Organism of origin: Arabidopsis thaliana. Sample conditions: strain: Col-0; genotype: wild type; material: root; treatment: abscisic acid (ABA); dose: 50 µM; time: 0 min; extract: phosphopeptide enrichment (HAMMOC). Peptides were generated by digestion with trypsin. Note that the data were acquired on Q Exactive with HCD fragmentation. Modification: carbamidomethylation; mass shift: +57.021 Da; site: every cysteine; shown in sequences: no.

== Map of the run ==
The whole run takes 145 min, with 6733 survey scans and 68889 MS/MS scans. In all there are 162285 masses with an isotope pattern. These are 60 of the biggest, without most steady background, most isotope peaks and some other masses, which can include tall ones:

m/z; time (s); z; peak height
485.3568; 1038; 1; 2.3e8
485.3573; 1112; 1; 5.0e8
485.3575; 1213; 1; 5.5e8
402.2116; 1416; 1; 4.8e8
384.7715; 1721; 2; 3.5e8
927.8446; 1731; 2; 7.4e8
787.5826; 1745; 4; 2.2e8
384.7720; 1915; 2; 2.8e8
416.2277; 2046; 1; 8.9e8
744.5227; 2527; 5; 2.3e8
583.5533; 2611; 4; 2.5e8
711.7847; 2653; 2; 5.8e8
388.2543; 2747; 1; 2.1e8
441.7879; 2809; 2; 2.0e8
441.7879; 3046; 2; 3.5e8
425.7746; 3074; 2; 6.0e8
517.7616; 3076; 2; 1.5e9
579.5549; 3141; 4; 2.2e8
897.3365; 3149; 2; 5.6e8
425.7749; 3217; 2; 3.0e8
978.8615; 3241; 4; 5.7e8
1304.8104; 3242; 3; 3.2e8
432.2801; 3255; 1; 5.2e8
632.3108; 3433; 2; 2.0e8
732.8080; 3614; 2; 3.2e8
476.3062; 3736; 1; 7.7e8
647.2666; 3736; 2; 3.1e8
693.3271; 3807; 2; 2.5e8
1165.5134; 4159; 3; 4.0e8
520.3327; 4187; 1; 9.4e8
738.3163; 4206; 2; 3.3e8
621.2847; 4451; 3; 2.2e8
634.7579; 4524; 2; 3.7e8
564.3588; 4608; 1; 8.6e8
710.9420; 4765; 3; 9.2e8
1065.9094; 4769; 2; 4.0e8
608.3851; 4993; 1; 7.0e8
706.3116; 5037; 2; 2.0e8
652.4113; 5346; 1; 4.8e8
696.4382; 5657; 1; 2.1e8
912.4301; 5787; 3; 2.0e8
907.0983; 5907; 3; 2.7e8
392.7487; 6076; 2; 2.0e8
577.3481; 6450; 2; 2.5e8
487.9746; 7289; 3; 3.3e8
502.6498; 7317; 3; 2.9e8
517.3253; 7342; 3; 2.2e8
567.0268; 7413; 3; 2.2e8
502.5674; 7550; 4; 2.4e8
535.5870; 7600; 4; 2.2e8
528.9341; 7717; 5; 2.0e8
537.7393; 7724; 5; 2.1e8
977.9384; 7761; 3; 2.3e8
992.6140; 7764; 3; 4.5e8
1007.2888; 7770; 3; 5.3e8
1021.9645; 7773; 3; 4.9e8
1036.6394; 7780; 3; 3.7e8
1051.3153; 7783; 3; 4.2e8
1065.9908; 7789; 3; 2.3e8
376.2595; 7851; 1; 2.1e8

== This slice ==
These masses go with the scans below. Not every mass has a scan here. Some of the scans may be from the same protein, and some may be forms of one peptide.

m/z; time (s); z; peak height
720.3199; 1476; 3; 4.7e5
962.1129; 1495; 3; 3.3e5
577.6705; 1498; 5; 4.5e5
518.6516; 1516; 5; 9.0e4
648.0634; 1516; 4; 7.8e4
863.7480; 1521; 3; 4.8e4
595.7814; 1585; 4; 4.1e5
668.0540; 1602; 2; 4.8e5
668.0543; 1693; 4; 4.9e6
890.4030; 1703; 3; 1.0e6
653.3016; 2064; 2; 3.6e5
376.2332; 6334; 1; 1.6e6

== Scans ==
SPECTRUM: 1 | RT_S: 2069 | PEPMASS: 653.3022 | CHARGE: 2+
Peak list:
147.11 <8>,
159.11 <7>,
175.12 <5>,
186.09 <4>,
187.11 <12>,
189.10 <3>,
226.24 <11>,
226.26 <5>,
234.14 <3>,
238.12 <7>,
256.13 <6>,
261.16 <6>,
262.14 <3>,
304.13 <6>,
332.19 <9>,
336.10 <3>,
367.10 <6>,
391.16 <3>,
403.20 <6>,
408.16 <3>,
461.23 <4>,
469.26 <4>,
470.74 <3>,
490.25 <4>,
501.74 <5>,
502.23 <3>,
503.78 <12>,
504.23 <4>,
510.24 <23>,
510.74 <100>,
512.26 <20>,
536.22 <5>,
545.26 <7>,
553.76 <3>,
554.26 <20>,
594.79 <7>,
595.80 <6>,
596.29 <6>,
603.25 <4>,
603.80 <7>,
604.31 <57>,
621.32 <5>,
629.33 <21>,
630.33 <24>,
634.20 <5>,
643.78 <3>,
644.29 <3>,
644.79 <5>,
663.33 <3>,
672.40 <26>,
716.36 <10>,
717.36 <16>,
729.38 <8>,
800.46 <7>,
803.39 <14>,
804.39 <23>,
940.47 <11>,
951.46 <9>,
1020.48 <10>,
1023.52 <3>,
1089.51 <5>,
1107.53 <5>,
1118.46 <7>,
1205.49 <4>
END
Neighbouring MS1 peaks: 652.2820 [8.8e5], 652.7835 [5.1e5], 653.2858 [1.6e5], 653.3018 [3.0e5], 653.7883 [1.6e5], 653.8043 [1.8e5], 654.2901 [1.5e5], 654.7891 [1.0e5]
Labelled peaks:
y1 +R 175.12
y6 672.40
y7 +Q 800.46
y8++ +H 469.26
b5 634.20
y9-H3PO4++ 503.78
b4-H3PO4 408.16
b5-H3PO4 536.22
precursor-H3PO4++ 604.31
precursor-NH3++ 644.79
Ranking:
- SNS[+79.9663]HQPSSLLR (strong, 85%)
- S[+79.9663]NSHQPSSLLR (very weak, 15%)
Same sequence; the site is what is uncertain.

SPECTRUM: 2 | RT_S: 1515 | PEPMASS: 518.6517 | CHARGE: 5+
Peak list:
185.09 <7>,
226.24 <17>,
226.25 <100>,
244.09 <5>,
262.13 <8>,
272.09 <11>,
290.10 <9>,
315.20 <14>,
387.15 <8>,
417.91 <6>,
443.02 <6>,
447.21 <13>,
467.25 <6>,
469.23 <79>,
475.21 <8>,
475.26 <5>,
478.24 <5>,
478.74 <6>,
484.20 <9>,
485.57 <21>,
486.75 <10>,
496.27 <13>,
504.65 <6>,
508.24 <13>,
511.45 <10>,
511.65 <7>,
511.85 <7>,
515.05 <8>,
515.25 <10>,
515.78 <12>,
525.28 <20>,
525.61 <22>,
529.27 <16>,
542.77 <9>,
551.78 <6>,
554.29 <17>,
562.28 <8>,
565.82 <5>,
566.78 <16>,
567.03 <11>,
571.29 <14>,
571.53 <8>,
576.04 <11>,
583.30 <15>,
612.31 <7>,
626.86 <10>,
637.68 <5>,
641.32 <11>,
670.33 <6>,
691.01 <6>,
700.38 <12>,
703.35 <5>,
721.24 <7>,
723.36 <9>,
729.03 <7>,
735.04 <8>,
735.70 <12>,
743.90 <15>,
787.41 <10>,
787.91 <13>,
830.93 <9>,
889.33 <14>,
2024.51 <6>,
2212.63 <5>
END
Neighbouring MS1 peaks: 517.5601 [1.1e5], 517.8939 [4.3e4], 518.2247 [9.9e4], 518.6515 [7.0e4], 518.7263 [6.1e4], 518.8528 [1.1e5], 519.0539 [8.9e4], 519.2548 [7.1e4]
Labelled peaks:
y5 529.27
y9++ 515.78
y13++ 700.38
y13+++ 467.25
y14++ +S 743.90
y14+++ 496.27
y15++ +S 787.41
y15+++ 525.28
y16++ +S 830.93
y16+++ 554.29
y17+++ +S 583.30
y18+++ +S 612.31
y19+++ +S 641.32
y20+++ +S 670.33
y22+++ +PP 735.04
b3 +SSD 290.10
b4 +P 387.15
b5 +P 484.20
b3-H2O 272.09
precursor-H2O^5 515.05
precursor-NH3^5 515.25
y15+++ 13C 525.61
y15++ 13C 787.91
Ranking:
- SSDPPPSSSSSSSGNVVHHVKPAGER (very strong, 99%)

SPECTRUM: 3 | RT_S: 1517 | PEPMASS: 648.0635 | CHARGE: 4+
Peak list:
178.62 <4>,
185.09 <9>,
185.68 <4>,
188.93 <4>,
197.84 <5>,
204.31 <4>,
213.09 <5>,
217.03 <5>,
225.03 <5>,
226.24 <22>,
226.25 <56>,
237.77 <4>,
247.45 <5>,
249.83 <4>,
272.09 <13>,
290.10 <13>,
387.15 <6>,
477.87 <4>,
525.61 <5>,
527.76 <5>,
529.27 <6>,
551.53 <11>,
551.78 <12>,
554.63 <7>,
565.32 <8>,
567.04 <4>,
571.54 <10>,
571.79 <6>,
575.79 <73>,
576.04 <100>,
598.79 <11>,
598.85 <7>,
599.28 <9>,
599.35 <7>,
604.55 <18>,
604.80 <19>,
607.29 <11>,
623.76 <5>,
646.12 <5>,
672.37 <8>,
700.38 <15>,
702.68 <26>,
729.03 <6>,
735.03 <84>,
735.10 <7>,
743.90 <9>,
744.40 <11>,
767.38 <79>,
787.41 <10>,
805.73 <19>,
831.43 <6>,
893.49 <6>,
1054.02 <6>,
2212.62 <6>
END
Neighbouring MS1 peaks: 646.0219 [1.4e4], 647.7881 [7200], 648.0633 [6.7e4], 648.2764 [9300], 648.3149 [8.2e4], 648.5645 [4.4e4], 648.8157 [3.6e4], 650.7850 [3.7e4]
The same neutral mass as scan 2, in a different charge state and at about the same time. The peaks in common include scan 2's b3, b4, y5, y13++, y14++, y15++ and y22+++.
Labelled peaks:
y5 529.27
y8 +HVK 893.49
y10++ +VH 565.32
y13++ +GNV 700.38
y14++ +S 743.90
y15++ +S 787.41
y21+++ 702.68
y22+++ +P 735.03
y23+++ +P 767.38
y23++++ 575.79
y24++++ +D 604.55
b3 +SSD 290.10
b4 +P 387.15
b3-H2O 272.09
y23++++ 13C 576.04
y24++++ 13C 604.80
y14++ 13C 744.40
Ranking:
- SSDPPPSSSSSSSGNVVHHVKPAGER (strong, 90%)

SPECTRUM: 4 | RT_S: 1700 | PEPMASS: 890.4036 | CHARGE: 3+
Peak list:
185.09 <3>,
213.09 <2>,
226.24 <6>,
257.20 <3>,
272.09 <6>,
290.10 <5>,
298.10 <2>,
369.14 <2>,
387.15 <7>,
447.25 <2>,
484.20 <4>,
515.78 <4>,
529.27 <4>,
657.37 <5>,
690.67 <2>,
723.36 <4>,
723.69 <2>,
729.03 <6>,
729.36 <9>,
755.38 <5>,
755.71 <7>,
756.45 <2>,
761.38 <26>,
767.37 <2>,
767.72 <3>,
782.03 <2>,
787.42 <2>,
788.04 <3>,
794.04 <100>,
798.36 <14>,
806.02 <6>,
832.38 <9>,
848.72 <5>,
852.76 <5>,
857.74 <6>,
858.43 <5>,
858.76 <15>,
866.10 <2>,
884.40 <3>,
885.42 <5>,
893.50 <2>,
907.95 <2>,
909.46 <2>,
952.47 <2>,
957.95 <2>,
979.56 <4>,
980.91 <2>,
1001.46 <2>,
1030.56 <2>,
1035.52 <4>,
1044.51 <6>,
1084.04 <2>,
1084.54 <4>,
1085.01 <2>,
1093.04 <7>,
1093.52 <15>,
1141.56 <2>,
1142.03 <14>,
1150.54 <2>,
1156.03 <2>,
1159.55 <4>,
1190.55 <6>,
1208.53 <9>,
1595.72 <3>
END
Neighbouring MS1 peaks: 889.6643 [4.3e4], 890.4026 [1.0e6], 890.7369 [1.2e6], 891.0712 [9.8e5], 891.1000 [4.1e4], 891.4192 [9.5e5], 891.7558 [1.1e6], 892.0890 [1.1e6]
Labelled peaks:
y5 529.27
y6 +K 657.37
y8 +HV 893.50
y8++ 447.25
y9 +H 1030.56
y9++ 515.78
y15++ 787.42
y18++ +S[+79.9663]SS 957.95
y19++ +S 1001.46
y22++ +PPS 1142.03
y23++ +P 1190.55
y23+++ 794.04
y24+++ +D 832.38
b3 +SSD 290.10
b4 +P 387.15
b5 +P 484.20
y19-H3PO4++ 952.47
y21-H3PO4++ 1044.51
y22-H3PO4++ 1093.04
y23-H3PO4++ 1141.56
b3-H2O 272.09
b4-H2O 369.14
precursor-H3PO4+++ 857.74
precursor-H2O+++ 884.40
Ranking:
- SSDPPPSSS[+79.9663]SSSSGNVVHHVKPAGER (very weak, 35%)
- SSDPPPSSSSS[+79.9663]SSGNVVHHVKPAGER (very weak, 20%)
- SSDPPPSSSS[+79.9663]SSSGNVVHHVKPAGER (very weak, 20%)
- SSDPPPSS[+79.9663]SSSSSGNVVHHVKPAGER (very weak, 5%)
Same sequence; the site is what is uncertain.

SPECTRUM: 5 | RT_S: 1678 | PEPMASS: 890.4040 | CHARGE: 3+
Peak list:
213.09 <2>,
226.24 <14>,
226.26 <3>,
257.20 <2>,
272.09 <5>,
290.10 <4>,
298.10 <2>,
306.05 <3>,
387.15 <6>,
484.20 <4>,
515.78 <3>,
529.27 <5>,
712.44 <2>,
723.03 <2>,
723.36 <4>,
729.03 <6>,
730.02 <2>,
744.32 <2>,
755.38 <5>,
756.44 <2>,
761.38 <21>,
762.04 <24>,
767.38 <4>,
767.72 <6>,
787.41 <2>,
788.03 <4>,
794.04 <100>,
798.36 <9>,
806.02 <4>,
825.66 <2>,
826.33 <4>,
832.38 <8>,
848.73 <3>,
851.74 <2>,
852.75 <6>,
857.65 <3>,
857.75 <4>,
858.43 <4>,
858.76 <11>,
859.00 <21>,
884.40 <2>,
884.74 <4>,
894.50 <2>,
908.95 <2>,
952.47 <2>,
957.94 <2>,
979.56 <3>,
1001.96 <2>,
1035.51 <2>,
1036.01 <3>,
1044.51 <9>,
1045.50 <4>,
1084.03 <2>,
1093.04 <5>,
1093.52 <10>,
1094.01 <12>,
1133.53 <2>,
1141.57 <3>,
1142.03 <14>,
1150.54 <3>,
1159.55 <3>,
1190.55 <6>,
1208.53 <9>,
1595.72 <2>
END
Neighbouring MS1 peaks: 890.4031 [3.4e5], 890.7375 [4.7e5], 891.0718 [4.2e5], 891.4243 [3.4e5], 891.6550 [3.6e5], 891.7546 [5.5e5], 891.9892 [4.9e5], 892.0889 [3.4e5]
Labelled peaks:
y5 529.27
y7 +VK 756.44
y9++ +HH 515.78
y15++ 787.41
y18++ +S[+79.9663]SS 957.94
y22++ 1142.03
y23++ +P 1190.55
y23+++ 794.04
y24+++ +D 832.38
b3 +SSD 290.10
b4 +P 387.15
b5 +P 484.20
y18-H3PO4++ 908.95
y19-H3PO4++ 952.47
y21-H3PO4++ 1044.51
y22-H3PO4++ 1093.04
y22-NH3++ 1133.53
y23-H3PO4++ 1141.57
b3-H2O 272.09
precursor-H3PO4+++ 857.75
precursor-H2O+++ 884.40
Ranking:
- SSDPPPSSS[+79.9663]SSSSGNVVHHVKPAGER (weak, 40%)
- SSDPPPSSSS[+79.9663]SSSGNVVHHVKPAGER (very weak, 25%)
- SSDPPPSSSSS[+79.9663]SSGNVVHHVKPAGER (very weak, 20%)
Same sequence; the site is what is uncertain.

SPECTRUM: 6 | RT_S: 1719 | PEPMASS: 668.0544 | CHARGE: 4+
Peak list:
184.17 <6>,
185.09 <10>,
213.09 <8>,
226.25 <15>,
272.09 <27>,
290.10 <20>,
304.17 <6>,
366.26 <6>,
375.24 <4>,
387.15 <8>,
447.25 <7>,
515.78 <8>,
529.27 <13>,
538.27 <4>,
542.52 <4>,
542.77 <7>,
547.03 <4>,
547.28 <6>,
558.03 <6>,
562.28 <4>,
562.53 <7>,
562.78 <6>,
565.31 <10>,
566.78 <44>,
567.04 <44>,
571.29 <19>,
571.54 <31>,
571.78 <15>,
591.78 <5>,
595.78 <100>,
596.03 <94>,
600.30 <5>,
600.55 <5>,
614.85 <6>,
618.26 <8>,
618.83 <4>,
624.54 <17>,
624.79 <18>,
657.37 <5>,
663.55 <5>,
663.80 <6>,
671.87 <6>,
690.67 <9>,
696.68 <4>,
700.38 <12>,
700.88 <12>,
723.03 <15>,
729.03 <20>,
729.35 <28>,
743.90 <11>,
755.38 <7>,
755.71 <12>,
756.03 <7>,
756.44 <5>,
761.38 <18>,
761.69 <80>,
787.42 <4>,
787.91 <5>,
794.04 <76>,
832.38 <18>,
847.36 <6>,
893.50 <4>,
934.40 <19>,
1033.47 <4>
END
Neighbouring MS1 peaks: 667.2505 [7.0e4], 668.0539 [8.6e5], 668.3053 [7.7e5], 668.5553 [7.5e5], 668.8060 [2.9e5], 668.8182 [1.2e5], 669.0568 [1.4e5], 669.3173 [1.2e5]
Labelled peaks:
y2 +ER 304.17
y5 +PAG 529.27
y6 +K 657.37
y7 +V 756.44
y8 +H 893.50
y8++ 447.25
y9++ +H 515.78
y10++ +V 565.31
y11++ +V 614.85
y12++ +N 671.87
y13++ +G 700.38
y14++ +S 743.90
y15++ +S 787.42
y22+++ 761.69
y23+++ +P 794.04
y23++++ 595.78
y24++++ +D 624.54
b3 +SSD 290.10
b4 +P 387.15
b3-H2O 272.09
precursor-H2O++++ 663.55
precursor-NH3++++ 663.80
y23++++ 13C 596.03
y24++++ 13C 624.79
y13++ 13C 700.88
y15++ 13C 787.91
Ranking:
- SSDPPPSSS[+79.9663]SSSSGNVVHHVKPAGER (very weak, 20%)
- SSDPPPSS[+79.9663]SSSSSGNVVHHVKPAGER (very weak, 20%)
- SSDPPPS[+79.9663]SSSSSSGNVVHHVKPAGER (very weak, 20%)
- SSDPPPSSSS[+79.9663]SSSGNVVHHVKPAGER (very weak, 20%)
Same sequence; the site is what is uncertain.

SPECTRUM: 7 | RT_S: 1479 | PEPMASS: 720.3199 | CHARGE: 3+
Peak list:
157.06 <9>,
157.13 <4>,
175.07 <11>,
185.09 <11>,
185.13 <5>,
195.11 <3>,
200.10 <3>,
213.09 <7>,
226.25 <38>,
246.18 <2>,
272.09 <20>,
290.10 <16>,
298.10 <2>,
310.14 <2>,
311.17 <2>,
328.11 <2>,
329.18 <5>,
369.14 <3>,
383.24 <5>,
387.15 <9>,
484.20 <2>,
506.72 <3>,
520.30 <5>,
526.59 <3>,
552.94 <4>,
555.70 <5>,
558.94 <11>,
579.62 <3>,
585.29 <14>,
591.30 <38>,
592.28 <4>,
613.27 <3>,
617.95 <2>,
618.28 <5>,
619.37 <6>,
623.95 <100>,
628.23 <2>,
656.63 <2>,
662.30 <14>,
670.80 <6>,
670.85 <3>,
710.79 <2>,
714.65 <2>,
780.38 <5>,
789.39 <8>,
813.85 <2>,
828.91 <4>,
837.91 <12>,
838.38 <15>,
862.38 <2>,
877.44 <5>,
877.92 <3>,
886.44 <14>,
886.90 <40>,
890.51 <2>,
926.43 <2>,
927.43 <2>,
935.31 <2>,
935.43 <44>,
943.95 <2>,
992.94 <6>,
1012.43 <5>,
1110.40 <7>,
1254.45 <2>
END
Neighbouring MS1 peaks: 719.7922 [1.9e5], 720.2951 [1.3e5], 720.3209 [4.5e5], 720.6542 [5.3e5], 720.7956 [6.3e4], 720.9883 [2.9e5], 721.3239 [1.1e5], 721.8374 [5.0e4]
Labelled peaks:
y2 +VK 246.18
y3 +H 383.24
y4 +H 520.30
y5 +V 619.37
y16++ 838.38
y17++ +P 886.90
y18++ +P 935.43
y18+++ 623.95
y19++ +D 992.94
y19+++ 662.30
b2 +SS 175.07
b3 +D 290.10
b4 +P 387.15
b5 +P 484.20
y16-H3PO4++ 789.39
y17-H3PO4++ 837.91
y18-H3PO4++ 886.44
y18-H2O++ 926.43
y19-H3PO4++ 943.95
b2-H2O 157.06
b3-H2O 272.09
b4-H2O 369.14
precursor-NH3+++ 714.65
PS internal 185.09
PP internal 195.11
DP internal 213.09
DPP internal 310.14
Ranking:
- SSDPPPSSSSSSS[+79.9663]GNVVHHVK (very weak, 20%)
- SSDPPPSSSSSS[+79.9663]SGNVVHHVK (very weak, 20%)
- SSDPPPSSSSS[+79.9663]SSGNVVHHVK (very weak, 15%)
- SSDPPPSSSS[+79.9663]SSSGNVVHHVK (very weak, 10%)
Same sequence; the site is what is uncertain.

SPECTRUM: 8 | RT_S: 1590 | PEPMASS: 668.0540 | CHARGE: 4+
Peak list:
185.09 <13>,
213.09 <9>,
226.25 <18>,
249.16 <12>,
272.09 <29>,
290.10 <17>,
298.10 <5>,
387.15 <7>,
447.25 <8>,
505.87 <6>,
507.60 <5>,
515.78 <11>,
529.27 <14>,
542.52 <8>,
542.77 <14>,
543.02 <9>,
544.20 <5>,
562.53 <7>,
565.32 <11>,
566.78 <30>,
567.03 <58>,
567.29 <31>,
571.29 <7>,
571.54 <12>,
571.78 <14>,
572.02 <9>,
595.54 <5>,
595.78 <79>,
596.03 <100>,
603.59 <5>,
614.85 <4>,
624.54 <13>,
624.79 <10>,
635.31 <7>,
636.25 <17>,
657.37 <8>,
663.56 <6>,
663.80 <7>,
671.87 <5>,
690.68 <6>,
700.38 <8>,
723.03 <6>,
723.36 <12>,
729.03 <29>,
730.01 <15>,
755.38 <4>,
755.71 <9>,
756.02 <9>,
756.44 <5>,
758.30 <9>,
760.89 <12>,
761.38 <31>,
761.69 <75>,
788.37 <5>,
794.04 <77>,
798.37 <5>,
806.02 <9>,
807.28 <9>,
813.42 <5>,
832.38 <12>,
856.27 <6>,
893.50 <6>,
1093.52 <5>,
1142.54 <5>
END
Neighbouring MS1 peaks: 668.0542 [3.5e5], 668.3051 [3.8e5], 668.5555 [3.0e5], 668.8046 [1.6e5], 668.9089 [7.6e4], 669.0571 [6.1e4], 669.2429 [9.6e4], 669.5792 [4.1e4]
Labelled peaks:
y5 529.27
y6 +K 657.37
y7 +V 756.44
y8 +H 893.50
y8++ 447.25
y9++ +H 515.78
y10++ +V 565.32
y11++ +V 614.85
y12++ +N 671.87
y13++ +G 700.38
y22+++ 761.69
y23+++ +P 794.04
y23++++ 595.78
y24+++ +D 832.38
y24++++ 624.54
b3 +SSD 290.10
b4 +P 387.15
b3-H2O 272.09
precursor-H2O++++ 663.56
precursor-NH3++++ 663.80
y23++++ 13C 596.03
y24++++ 13C 624.79
Ranking:
- SSDPPPSSSSS[+79.9663]SSGNVVHHVKPAGER (very weak, 15%)
- SSDPPPSSSS[+79.9663]SSSGNVVHHVKPAGER (very weak, 15%)
- SSDPPPSSS[+79.9663]SSSSGNVVHHVKPAGER (very weak, 15%)
- SSDPPPSS[+79.9663]SSSSSGNVVHHVKPAGER (very weak, 15%)
Same sequence; the site is what is uncertain.

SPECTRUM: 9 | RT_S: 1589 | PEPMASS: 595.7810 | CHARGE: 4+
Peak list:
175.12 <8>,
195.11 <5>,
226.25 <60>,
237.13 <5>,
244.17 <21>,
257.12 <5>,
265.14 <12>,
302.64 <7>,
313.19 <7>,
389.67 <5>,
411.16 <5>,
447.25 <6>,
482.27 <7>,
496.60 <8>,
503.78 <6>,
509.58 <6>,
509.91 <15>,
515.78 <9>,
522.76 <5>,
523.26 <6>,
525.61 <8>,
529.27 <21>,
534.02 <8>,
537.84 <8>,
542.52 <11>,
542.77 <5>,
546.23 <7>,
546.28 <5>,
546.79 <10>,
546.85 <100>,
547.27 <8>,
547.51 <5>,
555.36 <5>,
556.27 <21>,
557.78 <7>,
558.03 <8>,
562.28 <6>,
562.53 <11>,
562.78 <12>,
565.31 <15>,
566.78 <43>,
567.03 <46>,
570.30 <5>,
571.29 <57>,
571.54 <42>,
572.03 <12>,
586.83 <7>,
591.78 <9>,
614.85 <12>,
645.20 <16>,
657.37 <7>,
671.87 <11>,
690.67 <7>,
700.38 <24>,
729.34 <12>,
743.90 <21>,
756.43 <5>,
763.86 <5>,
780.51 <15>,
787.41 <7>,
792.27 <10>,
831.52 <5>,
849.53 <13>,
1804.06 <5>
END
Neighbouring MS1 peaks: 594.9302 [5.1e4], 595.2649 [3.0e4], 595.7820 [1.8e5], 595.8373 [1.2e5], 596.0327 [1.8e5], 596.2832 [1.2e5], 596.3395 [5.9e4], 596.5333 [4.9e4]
Labelled peaks:
y1 +R 175.12
y5 529.27
y5++ 265.14
y6 +K 657.37
y7 +V 756.43
y8++ +H 447.25
y9++ +H 515.78
y10++ +V 565.31
y11++ +V 614.85
y12++ +N 671.87
y13++ +G 700.38
y14++ +S 743.90
y15++ +S 787.41
y21+++ 729.34
b2 +PP 195.11
precursor-H3PO4++++ 571.29
NVV internal 313.19
precursor-H3PO4++++ 13C 571.54
Ranking:
- PPPS[+79.9663]SSSSSSGNVVHHVKPAGER (very weak, 25%)
- PPPSSS[+79.9663]SSSSGNVVHHVKPAGER (very weak, 20%)
- PPPSS[+79.9663]SSSSSGNVVHHVKPAGER (very weak, 20%)
- PPPSSSS[+79.9663]SSSGNVVHHVKPAGER (very weak, 20%)
Same sequence; the site is what is uncertain.

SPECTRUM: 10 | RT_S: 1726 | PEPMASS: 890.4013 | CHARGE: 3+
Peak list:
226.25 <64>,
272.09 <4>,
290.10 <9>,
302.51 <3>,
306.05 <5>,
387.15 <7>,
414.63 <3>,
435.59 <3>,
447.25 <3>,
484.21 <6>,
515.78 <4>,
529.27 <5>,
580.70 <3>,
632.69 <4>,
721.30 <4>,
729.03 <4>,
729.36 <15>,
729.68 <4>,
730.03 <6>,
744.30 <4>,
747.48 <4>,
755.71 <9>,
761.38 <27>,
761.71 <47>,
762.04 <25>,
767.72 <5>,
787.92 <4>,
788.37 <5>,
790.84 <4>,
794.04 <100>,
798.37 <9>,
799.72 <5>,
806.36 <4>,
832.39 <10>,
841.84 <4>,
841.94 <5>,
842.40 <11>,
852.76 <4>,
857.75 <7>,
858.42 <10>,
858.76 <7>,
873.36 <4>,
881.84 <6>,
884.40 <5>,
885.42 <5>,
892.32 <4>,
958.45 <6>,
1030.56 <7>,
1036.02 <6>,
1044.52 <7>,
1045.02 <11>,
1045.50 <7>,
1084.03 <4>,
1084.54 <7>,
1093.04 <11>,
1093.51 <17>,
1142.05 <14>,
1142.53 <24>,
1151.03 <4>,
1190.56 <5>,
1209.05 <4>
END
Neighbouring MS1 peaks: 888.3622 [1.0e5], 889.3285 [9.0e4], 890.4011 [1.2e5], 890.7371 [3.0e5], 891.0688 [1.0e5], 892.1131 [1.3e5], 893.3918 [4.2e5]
Labelled peaks:
y5 529.27
y8++ +HVK 447.25
y9 +H 1030.56
y9++ 515.78
y21++ 1093.51
y22++ +P 1142.05
y23++ +P 1190.56
y23+++ 794.04
y24+++ +D 832.39
b3 +SSD 290.10
b4 +P 387.15
b5 +P 484.21
y21-H3PO4++ 1044.52
y22-H3PO4++ 1093.04
b3-H2O 272.09
precursor-H3PO4+++ 857.75
precursor-H2O+++ 884.40
y21-H3PO4++ 13C 1045.02
Ranking:
- SSDPPPS[+79.9663]SSSSSSGNVVHHVKPAGER (very weak, 10%)
- SSDPPPSSSSSSS[+79.9663]GNVVHHVKPAGER (very weak, 10%)
- SSDPPPSSSSSS[+79.9663]SGNVVHHVKPAGER (very weak, 10%)
- SSDPPPSS[+79.9663]SSSSSGNVVHHVKPAGER (very weak, 10%)
Same sequence; the site is what is uncertain.

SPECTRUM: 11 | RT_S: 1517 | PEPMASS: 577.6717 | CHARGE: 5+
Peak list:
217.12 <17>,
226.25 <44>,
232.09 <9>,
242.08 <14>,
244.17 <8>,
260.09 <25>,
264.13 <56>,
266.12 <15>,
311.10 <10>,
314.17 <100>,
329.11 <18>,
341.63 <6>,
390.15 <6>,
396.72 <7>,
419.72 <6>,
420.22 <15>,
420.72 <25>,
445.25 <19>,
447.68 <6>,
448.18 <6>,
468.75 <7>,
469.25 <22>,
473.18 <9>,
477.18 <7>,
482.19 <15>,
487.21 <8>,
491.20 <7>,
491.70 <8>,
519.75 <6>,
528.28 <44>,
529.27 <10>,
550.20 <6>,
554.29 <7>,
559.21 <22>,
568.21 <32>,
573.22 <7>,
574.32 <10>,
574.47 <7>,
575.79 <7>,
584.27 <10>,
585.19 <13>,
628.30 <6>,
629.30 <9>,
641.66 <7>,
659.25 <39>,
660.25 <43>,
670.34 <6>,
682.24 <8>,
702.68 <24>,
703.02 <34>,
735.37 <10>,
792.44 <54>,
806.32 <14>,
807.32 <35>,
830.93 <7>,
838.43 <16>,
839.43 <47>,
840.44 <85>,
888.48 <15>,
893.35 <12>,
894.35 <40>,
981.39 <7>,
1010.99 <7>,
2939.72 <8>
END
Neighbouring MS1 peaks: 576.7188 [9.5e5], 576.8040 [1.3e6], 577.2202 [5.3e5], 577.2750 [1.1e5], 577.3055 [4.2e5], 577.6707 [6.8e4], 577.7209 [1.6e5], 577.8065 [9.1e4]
Labelled peaks:
y5 529.27
y16++ 830.93
y16+++ 554.29
y20+++ 670.34
y21+++ +P 702.68
b5 585.19
b6 +P 682.24
b6++ 341.63
b7++ +P 390.15
b9++ +PS 482.19
b5-H3PO4 487.21
b6-H3PO4 584.27
b9-H2O++ 473.18
y21+++ 13C 703.02
Ranking:
- S[+79.9663]KSSDPPPSSSSSSSGNVVHHVKPAGER (weak, 50%)
- SKSS[+79.9663]DPPPSSSSSSSGNVVHHVKPAGER (very weak, 20%)
- SKS[+79.9663]SDPPPSSSSSSSGNVVHHVKPAGER (very weak, 20%)
Same sequence; the site is what is uncertain.

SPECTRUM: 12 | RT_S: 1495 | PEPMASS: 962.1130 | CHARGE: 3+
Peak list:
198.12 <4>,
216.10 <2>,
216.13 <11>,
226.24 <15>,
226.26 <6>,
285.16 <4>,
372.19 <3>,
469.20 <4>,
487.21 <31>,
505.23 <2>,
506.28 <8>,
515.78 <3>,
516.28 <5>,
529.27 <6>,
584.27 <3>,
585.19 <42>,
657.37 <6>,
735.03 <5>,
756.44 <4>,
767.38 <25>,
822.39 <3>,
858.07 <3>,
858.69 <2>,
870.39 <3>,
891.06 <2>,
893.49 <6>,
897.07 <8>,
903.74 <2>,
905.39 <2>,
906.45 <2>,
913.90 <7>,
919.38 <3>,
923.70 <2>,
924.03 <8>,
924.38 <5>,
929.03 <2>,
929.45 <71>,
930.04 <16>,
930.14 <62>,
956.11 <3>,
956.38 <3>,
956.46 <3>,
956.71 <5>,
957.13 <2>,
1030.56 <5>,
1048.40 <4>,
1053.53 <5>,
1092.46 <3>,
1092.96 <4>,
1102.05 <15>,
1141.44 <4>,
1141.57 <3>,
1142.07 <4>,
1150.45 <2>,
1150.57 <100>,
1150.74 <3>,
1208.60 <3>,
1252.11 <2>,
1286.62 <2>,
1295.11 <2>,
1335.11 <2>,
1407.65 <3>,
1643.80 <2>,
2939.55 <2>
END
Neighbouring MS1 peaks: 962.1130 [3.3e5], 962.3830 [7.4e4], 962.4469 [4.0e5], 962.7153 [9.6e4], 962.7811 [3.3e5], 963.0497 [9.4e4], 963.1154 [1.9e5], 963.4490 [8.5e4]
Compared with scan 3, the neutral mass is about 295.09 Da heavier. The peaks in common include scan 3's y5 and y8. Moved by the same mass: that scan's b3 to 585.19 (b5 here).
Labelled peaks:
y5 529.27
y6 +K 657.37
y7 +V 756.44
y8 +H 893.49
y9 +H 1030.56
y9++ 515.78
y21++ 1053.53
y22++ +P 1102.05
y23++ +P 1150.57
y26++ +S[+79.9663]SD 1335.11
b2 +SK 216.13
b5 +S[+79.9663]SD 585.19
y23-H2O++ 1141.57
y23-NH3++ 1142.07
b2-H2O 198.12
b3-H3PO4 285.16
b4-H3PO4 372.19
b5-H3PO4 487.21
b6-H3PO4 584.27
b19-NH3++ 919.38
precursor-H3PO4+++ 929.45
precursor-H2O+++ 956.11
Ranking:
- SKS[+79.9663]SDPPPSSSSSSSGNVVHHVKPAGER (moderate, 70%)
- SKSS[+79.9663]DPPPSSSSSSSGNVVHHVKPAGER (very weak, 15%)
- S[+79.9663]KSSDPPPSSSSSSSGNVVHHVKPAGER (very weak, 5%)
Same sequence; the site is what is uncertain.

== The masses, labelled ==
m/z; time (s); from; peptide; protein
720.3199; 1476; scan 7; SSDPPPSSSSSSS[+79.9663]GNVVHHVK (only a guess); CPK3, if the peptide is right
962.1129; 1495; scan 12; SKS[+79.9663]SDPPPSSSSSSSGNVVHHVKPAGER (site uncertain); CPK3
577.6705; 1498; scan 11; S[+79.9663]KSSDPPPSSSSSSSGNVVHHVKPAGER (site uncertain); CPK3
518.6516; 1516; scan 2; SSDPPPSSSSSSSGNVVHHVKPAGER; CPK3
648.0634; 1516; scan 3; SSDPPPSSSSSSSGNVVHHVKPAGER; CPK3
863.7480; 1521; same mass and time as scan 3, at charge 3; SSDPPPSSSSSSSGNVVHHVKPAGER; CPK3
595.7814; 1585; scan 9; PPPS[+79.9663]SSSSSSGNVVHHVKPAGER (site uncertain); CPK3
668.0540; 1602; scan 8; SSDPPPSSSSS[+79.9663]SSGNVVHHVKPAGER (only a guess); CPK3, if the peptide is right
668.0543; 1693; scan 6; SSDPPPSSS[+79.9663]SSSSGNVVHHVKPAGER (only a guess); CPK3, if the peptide is right
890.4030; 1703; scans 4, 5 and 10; SSDPPPSSS[+79.9663]SSSSGNVVHHVKPAGER (site uncertain); CPK3
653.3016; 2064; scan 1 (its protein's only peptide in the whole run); SNS[+79.9663]HQPSSLLR (site uncertain); SEI2 (rests on one peptide)
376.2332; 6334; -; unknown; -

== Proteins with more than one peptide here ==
- Scans 2, 3, 4, 5, 9, 11 and 12: 3 peptides of Calcium-dependent protein kinase 3 (CPK3, Q42479). These scans cover residues 8-35 of its 529 residues. Scans 6, 7, 8 and 10 may belong here too.